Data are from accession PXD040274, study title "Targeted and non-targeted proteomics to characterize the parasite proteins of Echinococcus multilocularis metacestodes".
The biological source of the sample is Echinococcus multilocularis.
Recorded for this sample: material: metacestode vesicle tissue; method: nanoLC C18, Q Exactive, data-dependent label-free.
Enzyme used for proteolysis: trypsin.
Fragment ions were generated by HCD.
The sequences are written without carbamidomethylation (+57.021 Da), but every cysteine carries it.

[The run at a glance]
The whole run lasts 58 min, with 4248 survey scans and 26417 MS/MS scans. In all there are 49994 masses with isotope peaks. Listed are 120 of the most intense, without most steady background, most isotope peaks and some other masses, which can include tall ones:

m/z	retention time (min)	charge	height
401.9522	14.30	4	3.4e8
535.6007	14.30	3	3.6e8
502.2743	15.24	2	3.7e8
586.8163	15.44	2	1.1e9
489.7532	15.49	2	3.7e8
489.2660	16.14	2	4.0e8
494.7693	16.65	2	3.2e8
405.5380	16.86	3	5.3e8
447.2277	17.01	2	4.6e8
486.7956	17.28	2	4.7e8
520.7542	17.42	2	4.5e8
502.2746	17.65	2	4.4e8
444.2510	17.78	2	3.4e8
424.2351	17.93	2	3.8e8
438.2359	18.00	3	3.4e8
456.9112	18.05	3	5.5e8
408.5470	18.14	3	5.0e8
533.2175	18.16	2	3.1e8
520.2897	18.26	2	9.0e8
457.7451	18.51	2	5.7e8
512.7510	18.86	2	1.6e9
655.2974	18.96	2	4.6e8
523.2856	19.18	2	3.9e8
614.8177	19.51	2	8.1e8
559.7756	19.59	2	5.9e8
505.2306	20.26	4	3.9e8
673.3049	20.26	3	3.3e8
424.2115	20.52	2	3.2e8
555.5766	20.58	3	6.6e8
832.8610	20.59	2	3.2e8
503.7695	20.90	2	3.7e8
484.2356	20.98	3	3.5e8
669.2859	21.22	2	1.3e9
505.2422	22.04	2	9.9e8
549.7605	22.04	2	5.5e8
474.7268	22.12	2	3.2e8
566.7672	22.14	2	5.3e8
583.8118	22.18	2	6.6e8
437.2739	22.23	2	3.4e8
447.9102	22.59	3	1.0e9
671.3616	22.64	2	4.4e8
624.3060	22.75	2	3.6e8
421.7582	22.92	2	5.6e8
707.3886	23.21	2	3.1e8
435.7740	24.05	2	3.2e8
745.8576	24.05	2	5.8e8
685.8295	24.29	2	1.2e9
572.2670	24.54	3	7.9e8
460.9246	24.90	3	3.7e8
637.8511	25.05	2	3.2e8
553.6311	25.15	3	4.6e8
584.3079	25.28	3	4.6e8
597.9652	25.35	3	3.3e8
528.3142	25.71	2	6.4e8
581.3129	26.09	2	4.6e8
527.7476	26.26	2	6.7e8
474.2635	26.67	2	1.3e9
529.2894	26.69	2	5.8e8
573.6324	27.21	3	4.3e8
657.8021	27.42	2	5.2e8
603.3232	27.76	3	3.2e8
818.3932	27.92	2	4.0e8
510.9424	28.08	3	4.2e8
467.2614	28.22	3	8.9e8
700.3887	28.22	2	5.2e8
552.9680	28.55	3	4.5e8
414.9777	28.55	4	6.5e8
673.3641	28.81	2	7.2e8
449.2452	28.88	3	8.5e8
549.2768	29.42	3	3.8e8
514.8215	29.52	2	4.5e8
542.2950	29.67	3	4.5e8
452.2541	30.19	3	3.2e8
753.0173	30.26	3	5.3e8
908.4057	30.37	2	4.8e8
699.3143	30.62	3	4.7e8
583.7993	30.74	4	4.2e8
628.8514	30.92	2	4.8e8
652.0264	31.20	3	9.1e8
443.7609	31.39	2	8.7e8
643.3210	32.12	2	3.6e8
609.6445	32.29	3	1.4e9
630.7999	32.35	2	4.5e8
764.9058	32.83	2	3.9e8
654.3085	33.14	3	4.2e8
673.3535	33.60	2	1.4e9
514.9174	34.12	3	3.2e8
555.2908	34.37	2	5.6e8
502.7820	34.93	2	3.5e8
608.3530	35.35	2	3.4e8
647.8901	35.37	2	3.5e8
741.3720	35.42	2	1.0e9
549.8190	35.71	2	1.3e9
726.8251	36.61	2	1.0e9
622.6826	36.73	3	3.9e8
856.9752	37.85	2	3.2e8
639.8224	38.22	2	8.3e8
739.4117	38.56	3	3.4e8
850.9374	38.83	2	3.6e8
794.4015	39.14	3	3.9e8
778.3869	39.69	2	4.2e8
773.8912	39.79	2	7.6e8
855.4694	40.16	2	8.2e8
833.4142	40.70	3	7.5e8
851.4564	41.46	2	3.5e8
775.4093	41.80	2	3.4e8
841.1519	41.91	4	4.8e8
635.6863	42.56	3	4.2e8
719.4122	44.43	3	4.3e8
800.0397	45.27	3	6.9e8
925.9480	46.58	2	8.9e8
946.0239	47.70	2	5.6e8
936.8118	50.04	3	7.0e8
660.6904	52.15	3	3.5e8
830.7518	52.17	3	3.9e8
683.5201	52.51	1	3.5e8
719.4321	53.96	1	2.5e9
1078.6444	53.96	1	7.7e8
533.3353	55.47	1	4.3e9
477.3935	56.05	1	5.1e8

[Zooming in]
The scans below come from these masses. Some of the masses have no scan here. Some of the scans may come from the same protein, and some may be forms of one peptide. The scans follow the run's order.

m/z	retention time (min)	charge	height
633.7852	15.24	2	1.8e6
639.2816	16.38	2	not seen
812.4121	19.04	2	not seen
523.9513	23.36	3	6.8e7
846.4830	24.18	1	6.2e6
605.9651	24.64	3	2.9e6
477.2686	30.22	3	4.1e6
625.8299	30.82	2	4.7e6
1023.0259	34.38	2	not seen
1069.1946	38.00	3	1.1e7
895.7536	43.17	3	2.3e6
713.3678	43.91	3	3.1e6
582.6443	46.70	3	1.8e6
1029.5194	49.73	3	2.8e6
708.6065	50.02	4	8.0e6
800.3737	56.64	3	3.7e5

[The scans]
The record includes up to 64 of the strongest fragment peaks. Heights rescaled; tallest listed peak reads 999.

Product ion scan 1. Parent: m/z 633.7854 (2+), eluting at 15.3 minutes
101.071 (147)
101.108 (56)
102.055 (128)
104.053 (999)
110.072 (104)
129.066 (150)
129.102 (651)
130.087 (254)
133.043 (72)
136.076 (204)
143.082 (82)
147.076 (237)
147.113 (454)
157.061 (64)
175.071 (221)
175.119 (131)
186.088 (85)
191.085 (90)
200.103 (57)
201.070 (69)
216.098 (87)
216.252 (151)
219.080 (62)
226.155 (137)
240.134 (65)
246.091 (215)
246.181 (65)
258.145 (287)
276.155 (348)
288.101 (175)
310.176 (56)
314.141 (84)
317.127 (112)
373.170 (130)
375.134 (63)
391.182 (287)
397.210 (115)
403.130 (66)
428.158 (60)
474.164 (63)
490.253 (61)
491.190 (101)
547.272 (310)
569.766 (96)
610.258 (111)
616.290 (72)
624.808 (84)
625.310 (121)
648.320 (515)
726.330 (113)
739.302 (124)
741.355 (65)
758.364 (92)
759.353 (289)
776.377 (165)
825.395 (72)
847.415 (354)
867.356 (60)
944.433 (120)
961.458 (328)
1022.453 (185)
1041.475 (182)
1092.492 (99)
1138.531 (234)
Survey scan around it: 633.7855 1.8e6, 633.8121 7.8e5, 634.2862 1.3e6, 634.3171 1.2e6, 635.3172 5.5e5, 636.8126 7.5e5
Peak identities: 147.11 y1 +K, 276.16 y2 +E, 391.18 y3 +D, 490.25 y4 +V, 547.27 y5 +G, 648.32 y6 +T, 776.38 y7 +Q, 847.42 y8 +A, 961.46 y9 +N, 1092.49 y10 +M, 175.07 b2 +SS, 491.19 b5 +MNA, 129.10 y1-H2O, 130.09 y1-NH3, 258.15 y2-H2O, 373.17 y3-H2O, 758.36 y7-H2O, 759.35 y7-NH3, 944.43 y9-NH3, 157.06 b2-H2O, 288.10 b3-H2O, 403.13 b4-NH3, 474.16 b5-NH3, 147.08 a2, 186.09 internal NA, 191.09 internal SM-CO, 200.10 internal AQ, 201.07 internal SM-H2O, 219.08 internal SM, 246.09 internal MN, 317.13 internal MNA, 101.07 immonium Q, 101.11 immonium K, 102.06 immonium E, 104.05 immonium M
Proposed sequence: SSMNAQTGVDEK (confidence 99%)
Another precursor seems to contribute: KPSEVAEESYK/2 at m/z 633.81, with 226.16 b2, 310.18 y2, 397.21 y3, 726.33 y6, 825.40 y7, 1041.48 y9, 1138.53 y10

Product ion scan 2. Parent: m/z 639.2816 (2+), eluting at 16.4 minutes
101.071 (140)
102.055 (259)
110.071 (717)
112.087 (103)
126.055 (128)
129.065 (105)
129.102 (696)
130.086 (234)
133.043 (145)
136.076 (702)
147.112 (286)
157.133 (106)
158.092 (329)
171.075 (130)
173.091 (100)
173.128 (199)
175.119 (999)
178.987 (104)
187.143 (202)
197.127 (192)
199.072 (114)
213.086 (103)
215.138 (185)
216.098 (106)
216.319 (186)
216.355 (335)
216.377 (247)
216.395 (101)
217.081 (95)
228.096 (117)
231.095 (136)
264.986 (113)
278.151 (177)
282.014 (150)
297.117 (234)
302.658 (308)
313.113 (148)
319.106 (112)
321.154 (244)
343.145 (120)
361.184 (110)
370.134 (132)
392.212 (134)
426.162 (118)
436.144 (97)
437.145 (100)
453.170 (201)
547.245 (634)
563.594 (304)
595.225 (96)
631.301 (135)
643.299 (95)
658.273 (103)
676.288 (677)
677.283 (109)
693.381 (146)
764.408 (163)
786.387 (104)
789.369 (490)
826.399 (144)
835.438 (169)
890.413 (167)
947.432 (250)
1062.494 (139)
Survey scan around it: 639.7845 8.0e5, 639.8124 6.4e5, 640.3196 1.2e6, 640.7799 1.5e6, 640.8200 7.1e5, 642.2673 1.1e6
Peak identities: 175.12 y1 +R, 361.18 y3 +AD, 547.25 y5 +GE, 676.29 y6 +E, 789.37 y7 +L, 890.41 y8 +T, 947.43 y9 +G, 217.08 b2 +ES, 158.09 y1-NH3, 658.27 y6-H2O, 199.07 b2-H2O, 313.11 b3-H2O, 370.13 b4-H2O, 102.06 a1, 112.09 immonium R-NH3
Proposed sequence: ESNGTLEGEADR (confidence 99%)

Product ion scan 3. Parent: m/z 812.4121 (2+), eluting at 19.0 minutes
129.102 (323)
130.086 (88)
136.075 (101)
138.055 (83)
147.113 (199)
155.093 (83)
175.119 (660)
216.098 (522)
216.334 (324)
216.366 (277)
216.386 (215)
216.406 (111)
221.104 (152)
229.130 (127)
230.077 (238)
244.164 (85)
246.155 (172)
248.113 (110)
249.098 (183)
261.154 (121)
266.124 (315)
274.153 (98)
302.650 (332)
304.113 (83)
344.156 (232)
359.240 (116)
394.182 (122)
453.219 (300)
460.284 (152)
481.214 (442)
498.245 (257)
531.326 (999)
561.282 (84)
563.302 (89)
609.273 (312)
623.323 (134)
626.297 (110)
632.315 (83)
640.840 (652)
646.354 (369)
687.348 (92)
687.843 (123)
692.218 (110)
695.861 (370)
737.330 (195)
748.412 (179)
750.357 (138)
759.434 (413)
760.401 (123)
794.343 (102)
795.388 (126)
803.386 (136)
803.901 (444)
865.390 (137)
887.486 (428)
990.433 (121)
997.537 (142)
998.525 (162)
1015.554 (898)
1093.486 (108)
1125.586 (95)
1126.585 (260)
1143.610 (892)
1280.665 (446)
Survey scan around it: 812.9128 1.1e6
Peak identities: 175.12 y1 +R, 246.16 y2 +A, 359.24 y3 +L, 460.28 y4 +T, 531.33 y5 +A, 646.35 y6 +D, 759.43 y7 +L, 887.49 y8 +Q, 1015.55 y9 +Q, 1143.61 y10 +Q, 1280.67 y11 +H, 640.84 y11^2, 216.10 b2 +SQ, 344.16 b3 +Q, 481.21 b4 +H, 609.27 b5 +Q, 737.33 b6 +Q, 865.39 b7 +Q, 1093.49 b9 +LD, 229.13 y2-NH3, 997.54 y9-H2O, 998.53 y9-NH3, 1125.59 y10-H2O, 1126.59 y10-NH3, 563.30 y10-H2O^2, 632.32 y11-NH3^2, 695.86 y12-H2O^2, 453.22 a4, 803.90 p-NH3^2, 266.12 internal QH, 394.18 internal QQH
Proposed sequence: SQQHQQQLDATLAR (confidence 99%)

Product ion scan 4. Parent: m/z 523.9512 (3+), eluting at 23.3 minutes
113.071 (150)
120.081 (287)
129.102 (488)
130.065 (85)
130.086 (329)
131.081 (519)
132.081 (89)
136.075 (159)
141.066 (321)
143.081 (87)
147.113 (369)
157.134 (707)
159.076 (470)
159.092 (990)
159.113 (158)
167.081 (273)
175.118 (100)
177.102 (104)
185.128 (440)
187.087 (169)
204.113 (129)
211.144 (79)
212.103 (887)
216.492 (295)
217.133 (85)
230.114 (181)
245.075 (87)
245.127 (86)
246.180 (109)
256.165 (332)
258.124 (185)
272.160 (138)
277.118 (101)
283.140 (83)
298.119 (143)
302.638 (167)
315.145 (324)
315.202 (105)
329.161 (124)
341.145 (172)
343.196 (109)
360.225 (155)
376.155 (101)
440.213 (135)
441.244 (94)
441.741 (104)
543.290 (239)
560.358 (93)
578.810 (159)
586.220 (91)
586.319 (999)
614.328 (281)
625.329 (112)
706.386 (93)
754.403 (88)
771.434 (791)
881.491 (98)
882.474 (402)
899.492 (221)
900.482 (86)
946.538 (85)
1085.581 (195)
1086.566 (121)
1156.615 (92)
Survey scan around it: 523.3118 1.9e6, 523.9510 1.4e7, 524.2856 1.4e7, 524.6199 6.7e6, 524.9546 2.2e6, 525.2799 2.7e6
Peak identities: 175.12 y1 +R, 341.15 b3 +DPQ, 440.21 b4 +V, 754.40 b7 +KVS, 882.47 b8 +Q, 441.74 b8^2, 625.33 b11-NH3^2
Proposed sequence: DPQVKVSQLDRER (confidence 90%)

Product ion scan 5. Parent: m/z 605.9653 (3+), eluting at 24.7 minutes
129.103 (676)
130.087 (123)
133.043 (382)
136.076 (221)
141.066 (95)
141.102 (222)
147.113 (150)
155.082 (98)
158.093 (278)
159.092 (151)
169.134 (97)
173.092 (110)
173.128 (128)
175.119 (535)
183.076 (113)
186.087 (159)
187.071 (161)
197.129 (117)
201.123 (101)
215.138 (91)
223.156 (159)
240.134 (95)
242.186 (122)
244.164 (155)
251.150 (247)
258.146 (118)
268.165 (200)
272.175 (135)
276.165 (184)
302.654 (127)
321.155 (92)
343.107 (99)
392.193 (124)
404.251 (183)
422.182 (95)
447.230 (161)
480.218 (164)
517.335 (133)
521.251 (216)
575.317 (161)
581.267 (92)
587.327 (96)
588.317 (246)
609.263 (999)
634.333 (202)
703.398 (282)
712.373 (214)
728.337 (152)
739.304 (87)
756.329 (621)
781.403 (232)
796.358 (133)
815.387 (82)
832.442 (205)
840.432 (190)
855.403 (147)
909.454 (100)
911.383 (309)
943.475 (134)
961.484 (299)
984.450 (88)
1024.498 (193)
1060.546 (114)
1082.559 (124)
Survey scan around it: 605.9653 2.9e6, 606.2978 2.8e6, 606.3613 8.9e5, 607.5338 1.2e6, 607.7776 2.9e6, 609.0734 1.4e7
Peak identities: 147.11 y1 +K, 404.25 y3 +KE, 517.34 y4 +L, 703.40 y6 +GE, 832.44 y7 +E, 961.48 y8 +E, 1060.55 y9 +V, 251.15 b2 +HL, 480.22 b4 +DN, 609.26 b5 +E, 756.33 b6 +F, 855.40 b7 +V, 984.45 b8 +E, 129.10 y1-H2O, 130.09 y1-NH3, 258.15 y2-H2O, 943.48 y8-H2O, 739.30 b6-NH3, 223.16 a2, 581.27 a5, 728.34 a6
Proposed sequence: HLDNEFVEEGELKEK (confidence 99%)

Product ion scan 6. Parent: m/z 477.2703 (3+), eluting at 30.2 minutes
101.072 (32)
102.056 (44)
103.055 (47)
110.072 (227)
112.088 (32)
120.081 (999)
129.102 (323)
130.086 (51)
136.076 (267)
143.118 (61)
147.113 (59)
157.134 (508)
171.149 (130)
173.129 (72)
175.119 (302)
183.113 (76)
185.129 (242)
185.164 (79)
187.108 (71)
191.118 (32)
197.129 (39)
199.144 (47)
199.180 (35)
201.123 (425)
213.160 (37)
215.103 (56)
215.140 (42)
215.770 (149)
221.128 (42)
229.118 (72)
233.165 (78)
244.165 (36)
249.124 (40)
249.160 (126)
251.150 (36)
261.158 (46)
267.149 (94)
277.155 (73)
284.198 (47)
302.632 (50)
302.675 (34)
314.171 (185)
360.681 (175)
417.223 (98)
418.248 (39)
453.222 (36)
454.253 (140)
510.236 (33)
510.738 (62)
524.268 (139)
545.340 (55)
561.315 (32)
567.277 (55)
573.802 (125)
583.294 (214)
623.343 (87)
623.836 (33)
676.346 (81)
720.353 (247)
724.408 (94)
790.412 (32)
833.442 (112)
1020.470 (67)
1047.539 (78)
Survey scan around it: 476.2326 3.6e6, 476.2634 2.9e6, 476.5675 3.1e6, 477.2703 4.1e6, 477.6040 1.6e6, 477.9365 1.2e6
Peak identities: 175.12 y1 +R, 454.25 y4 +AAH, 583.29 y5 +E, 720.35 y6 +H, 360.68 y6^2, 833.44 y7 +L, 417.22 y7^2, 1047.54 y9 +DV, 524.27 y9^2, 573.80 y10^2 +V, 623.34 y11^2 +V, 185.13 b2 +AL, 284.20 b3 +V, 157.13 a2, 314.17 internal VVD, 102.06 immonium E, 110.07 immonium H, 112.09 immonium R-NH3
Proposed sequence: ALVVDVLHEAAHR (confidence 99%)

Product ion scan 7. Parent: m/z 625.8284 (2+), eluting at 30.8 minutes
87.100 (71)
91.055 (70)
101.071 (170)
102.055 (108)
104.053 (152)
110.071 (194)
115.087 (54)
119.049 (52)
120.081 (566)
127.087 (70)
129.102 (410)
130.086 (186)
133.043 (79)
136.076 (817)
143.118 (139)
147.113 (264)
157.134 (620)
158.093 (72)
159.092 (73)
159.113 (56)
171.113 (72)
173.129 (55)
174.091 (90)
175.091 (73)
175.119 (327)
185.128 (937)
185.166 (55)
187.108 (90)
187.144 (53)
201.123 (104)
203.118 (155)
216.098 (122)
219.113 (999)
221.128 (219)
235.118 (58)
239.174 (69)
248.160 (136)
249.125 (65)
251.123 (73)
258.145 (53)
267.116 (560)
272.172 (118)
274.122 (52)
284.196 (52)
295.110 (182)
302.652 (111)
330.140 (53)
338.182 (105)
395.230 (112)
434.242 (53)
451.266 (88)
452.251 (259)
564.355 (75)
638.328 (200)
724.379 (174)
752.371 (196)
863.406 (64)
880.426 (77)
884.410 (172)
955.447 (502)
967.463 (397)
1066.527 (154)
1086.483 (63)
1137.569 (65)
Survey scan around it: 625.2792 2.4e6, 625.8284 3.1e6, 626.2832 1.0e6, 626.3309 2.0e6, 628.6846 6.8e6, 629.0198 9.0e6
Peak identities: 147.11 y1 +K, 248.16 y2 +T, 395.23 y3 +F, 452.25 y4 +G, 638.33 y5 +W, 752.37 y6 +N, 880.43 y7 +Q, 967.46 y8 +S, 1066.53 y9 +V, 1137.57 y10 +A, 185.13 b2 +IA, 284.20 b3 +V, 129.10 y1-H2O, 130.09 y1-NH3, 434.24 y4-H2O, 863.41 y7-NH3, 157.13 a2, 258.15 internal AVS, 330.14 internal SQN, 101.07 immonium Q, 120.08 immonium F, 159.09 immonium W
Proposed sequence: IAVSQNWGFTK (confidence 99%)
Another precursor seems to contribute: YMACCLLYR/2 at m/z 625.28, with 175.12 y1, 295.11 b2, 338.18 y2, 451.27 y3, 724.38 y5, 884.41 y6, 955.45 y7, 1086.48 y8

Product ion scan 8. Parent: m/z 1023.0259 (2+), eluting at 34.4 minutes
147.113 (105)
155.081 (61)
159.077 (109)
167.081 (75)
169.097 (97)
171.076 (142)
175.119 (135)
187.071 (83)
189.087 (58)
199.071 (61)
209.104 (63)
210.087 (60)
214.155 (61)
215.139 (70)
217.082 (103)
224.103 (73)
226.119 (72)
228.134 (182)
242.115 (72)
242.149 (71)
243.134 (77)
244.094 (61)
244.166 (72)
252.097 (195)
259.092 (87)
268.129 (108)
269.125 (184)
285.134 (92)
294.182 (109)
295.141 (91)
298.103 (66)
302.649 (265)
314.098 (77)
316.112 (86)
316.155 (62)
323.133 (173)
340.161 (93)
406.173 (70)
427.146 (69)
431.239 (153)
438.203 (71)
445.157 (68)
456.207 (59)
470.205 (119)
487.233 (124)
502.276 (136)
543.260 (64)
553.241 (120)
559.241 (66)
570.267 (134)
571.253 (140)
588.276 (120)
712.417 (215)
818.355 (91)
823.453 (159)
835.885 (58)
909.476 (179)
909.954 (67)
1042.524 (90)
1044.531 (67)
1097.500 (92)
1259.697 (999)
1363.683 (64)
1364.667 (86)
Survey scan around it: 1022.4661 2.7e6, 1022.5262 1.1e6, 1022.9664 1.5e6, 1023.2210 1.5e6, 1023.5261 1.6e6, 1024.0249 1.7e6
Peak identities: 175.12 y1 +R, 1259.70 y12, 243.13 b2 +LE, 215.14 a2
Proposed sequence: LEGEEEVPSTSQTVSLLAR (confidence 60%) or anything else (confidence 40%)

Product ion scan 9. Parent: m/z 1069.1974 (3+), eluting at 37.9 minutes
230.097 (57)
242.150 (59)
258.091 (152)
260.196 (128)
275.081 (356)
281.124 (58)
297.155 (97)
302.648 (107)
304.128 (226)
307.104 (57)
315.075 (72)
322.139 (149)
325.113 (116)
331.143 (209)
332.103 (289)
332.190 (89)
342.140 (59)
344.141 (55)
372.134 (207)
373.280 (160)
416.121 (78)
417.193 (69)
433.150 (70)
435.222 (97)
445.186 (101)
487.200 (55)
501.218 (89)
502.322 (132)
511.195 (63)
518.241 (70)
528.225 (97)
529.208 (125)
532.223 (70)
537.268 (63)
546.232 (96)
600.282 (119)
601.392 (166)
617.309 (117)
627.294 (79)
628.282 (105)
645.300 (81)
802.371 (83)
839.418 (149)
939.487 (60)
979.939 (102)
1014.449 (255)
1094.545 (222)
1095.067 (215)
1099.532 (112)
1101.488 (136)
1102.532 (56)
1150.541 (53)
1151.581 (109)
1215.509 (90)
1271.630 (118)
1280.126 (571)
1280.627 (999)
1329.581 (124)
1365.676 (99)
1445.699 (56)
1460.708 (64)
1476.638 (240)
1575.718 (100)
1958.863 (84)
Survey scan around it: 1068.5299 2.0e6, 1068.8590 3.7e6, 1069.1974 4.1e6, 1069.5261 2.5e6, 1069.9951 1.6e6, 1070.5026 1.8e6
Peak identities: no assignments
Proposed sequence: no peptide assigned

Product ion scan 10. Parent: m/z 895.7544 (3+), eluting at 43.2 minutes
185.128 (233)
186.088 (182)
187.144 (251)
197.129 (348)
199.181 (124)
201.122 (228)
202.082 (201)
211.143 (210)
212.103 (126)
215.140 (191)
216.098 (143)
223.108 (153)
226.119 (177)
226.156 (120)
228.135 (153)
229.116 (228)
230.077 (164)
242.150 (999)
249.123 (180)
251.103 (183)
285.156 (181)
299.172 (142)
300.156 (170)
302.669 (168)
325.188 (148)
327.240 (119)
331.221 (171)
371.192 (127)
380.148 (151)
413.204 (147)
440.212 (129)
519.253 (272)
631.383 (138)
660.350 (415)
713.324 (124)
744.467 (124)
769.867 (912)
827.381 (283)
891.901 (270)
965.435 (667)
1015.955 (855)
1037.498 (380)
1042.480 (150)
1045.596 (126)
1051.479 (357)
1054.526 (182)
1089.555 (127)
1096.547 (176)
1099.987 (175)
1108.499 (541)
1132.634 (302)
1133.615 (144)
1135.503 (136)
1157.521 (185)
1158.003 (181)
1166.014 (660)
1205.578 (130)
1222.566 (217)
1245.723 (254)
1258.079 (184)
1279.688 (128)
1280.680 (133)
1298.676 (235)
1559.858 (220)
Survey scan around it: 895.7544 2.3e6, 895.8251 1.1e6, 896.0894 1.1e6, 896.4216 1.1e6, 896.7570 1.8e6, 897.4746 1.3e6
Peak identities: 331.22 y2 +RR, 1037.50 y8, 519.25 y8^2, 713.32 y11^2 +CID, 769.87 y12^2 +L, 827.38 y13^2 +D, 891.90 y14^2 +E, 965.44 y15^2 +F, 1015.96 y16^2 +T, 1051.48 y17^2 +A, 1108.50 y18^2 +N, 1166.01 y19^2 +D, 1222.57 y20^2 +L, 1258.08 y21^2 +A, 242.15 b3 +VAA, 1135.50 y9-NH3, 1042.48 y17-H2O^2, 1099.99 y18-NH3^2, 185.13 internal AL, 186.09 internal NA, 201.12 internal LD-CO, 202.08 internal DN-CO, 229.12 internal LD, 230.08 internal DN, 249.12 internal TF, 300.16 internal ALD, 371.19 internal AALD
Proposed sequence: VAALDNATFEDLCIDVYDEAERR (confidence 99%)

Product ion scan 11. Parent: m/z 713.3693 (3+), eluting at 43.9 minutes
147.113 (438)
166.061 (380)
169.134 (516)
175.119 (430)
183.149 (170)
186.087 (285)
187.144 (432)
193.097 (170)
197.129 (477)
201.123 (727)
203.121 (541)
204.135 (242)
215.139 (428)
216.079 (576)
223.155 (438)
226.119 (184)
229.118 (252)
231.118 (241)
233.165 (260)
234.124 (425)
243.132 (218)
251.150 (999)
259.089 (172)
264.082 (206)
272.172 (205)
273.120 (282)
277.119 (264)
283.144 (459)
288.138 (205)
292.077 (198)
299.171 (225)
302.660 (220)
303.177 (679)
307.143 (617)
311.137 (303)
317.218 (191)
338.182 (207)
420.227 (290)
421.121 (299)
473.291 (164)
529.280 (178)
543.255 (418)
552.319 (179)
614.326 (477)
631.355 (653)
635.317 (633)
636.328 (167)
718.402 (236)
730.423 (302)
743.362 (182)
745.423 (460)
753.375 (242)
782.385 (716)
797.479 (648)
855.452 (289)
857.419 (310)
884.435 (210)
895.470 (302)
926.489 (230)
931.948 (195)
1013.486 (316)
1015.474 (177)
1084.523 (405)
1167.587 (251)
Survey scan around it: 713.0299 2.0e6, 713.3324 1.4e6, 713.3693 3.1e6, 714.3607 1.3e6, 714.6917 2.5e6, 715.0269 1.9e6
Peak identities: 147.11 y1 +K, 307.14 y2 +C, 420.23 y3 +L, 635.32 y5 +SQ, 782.39 y6 +F, 895.47 y7 +L, 1167.59 y10 +SGQ, 636.33 y17^3, 231.12 b2 +MV, 288.14 b3 +G, 529.28 b5 +LQ, 857.42 b8 +AQE, 203.12 a2, 273.12 internal SGQ, 299.17 internal GLQ
Proposed sequence: MVGLQAQEISGQLFSQLCK isolated at M+1 (confidence 90%)

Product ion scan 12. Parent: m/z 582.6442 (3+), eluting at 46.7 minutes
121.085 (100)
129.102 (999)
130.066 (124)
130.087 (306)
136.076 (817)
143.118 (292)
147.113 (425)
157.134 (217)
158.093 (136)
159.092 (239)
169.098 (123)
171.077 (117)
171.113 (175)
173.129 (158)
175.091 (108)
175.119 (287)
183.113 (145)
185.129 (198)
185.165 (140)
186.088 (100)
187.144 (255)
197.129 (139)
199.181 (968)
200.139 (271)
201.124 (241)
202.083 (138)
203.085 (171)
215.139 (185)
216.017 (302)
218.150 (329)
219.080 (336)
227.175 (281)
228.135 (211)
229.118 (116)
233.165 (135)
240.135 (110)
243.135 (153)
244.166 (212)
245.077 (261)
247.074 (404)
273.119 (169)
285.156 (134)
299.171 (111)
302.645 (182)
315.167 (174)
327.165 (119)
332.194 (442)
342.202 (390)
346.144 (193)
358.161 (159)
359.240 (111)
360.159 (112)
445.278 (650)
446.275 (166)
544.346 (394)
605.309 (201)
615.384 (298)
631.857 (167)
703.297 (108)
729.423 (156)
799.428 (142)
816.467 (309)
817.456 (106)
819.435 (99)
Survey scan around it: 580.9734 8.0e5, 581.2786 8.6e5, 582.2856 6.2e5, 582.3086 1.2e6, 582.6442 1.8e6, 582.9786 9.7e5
Peak identities: 147.11 y1 +K, 218.15 y2 +A, 332.19 y3 +N, 445.28 y4 +L, 544.35 y5 +V, 615.38 y6 +A, 729.42 y7 +N, 227.18 b2 +LI, 342.20 b3 +D, 129.10 y1-H2O, 130.09 y1-NH3, 200.14 y2-H2O, 201.12 y2-NH3, 315.17 y3-NH3, 799.43 y8-NH3, 199.18 a2, 273.12 internal SNA, 285.16 internal NAV, 299.17 internal LNA, 346.14 internal DMV, 358.16 internal DEL, 360.16 internal IDM
Proposed sequence: LIDMVDELSNAVLNAK isolated at M+1 (confidence 99%)

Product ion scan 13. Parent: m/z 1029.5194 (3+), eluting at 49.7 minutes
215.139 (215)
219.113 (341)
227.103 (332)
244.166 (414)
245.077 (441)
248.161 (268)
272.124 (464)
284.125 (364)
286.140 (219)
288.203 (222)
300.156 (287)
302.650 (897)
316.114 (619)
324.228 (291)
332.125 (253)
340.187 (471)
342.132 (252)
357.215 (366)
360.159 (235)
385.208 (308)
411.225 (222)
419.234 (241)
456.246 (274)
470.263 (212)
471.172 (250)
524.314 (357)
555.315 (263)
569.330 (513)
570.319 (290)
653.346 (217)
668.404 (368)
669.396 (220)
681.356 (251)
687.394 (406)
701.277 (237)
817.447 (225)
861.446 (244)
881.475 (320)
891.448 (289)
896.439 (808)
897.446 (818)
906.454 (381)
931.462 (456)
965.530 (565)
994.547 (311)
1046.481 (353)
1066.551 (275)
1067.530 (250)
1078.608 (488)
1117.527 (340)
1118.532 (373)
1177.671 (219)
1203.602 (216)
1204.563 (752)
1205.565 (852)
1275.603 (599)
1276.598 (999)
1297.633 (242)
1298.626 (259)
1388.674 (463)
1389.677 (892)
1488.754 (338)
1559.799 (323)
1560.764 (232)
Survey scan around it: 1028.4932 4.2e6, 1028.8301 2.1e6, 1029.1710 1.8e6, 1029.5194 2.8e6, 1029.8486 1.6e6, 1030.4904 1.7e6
Peak identities: no assignments
Proposed sequence: unidentified

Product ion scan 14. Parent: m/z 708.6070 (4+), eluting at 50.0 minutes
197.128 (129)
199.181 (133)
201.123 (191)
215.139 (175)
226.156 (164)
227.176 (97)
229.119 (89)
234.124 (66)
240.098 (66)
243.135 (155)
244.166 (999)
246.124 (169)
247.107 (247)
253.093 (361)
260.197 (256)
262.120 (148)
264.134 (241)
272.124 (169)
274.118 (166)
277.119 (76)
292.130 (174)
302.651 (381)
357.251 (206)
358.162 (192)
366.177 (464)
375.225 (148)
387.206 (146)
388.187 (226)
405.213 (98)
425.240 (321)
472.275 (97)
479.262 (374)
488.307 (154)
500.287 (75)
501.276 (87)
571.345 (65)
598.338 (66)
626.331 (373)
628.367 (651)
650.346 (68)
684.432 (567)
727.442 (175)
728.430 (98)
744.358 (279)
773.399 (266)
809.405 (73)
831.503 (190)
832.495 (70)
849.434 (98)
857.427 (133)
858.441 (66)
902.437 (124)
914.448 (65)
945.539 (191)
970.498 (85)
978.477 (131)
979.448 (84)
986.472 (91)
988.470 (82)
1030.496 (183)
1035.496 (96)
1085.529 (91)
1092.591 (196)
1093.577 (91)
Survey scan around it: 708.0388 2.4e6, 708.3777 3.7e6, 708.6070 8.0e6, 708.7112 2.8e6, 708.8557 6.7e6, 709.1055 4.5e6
Peak identities: no assignments
Proposed sequence: no confident match

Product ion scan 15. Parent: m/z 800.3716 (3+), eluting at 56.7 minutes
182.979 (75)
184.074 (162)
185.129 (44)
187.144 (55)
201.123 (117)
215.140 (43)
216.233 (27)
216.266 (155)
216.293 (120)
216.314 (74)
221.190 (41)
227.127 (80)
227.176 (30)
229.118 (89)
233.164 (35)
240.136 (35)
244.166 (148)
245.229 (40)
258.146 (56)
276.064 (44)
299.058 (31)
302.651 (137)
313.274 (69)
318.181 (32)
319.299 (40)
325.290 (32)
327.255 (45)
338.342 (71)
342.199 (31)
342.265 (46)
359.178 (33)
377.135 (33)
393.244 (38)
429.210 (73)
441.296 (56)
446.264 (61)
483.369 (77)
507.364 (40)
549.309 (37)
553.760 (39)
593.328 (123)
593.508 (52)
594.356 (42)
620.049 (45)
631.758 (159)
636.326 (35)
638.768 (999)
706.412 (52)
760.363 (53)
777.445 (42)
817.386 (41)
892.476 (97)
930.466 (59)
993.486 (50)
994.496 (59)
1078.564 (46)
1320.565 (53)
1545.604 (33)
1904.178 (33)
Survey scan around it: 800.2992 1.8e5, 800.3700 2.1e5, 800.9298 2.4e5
Peak identities: no assignments
Proposed sequence: not identified

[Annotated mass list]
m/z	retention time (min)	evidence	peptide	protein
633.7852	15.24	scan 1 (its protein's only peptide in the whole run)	SSMNAQTGVDEK	Metaxin 1 (A0A087VYH0) (rests on one peptide)
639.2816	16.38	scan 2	ESNGTLEGEADR	ARF GTPase activating protein GIT2 (A0A068YLW3)
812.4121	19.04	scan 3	SQQHQQQLDATLAR	ARF GTPase activating protein GIT2 (A0A068YLW3)
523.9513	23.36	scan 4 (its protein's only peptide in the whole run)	DPQVKVSQLDRER	Adenylate kinase 7 (A0A068YB52) (rests on one peptide)
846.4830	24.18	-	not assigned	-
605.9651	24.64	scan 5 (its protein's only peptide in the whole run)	HLDNEFVEEGELKEK	PQ loop repeat containing protein 2 (A0A087W0Q5) (rests on one peptide)
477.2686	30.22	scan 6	ALVVDVLHEAAHR	ARF GTPase activating protein GIT2 (A0A068YLW3)
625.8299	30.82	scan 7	IAVSQNWGFTK	60S ribosomal protein L10 (A0A087VYA4)
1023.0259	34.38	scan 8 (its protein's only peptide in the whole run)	LEGEEEVPSTSQTVSLLAR (uncertain)	Conserved oligomeric Golgi complex subunit 8 (A0A068Y5Z6), if the peptide is right (rests on one peptide)
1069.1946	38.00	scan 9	not assigned	-
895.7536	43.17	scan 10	VAALDNATFEDLCIDVYDEAERR	ARF GTPase activating protein GIT2 (A0A068YLW3)
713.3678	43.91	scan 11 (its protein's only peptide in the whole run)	MVGLQAQEISGQLFSQLCK isolated at M+1	Conserved oligomeric Golgi complex subunit 8 (A0A068Y5Z6) (rests on one peptide)
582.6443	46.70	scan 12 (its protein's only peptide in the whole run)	LIDMVDELSNAVLNAK isolated at M+1	Transmembrane emp24 domain containing protein (A0A068Y1F0) (rests on one peptide)
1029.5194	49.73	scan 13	not assigned	-
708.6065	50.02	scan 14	not assigned	-
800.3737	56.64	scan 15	not assigned	-

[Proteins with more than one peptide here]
- Scans 2, 3, 6 and 10: 4 peptides of ARF GTPase activating protein GIT2 (EmuJ_001078500, A0A068YLW3). These scans cover residues 212-225, 315-326, 334-356 and 447-459 of its 1028 residues.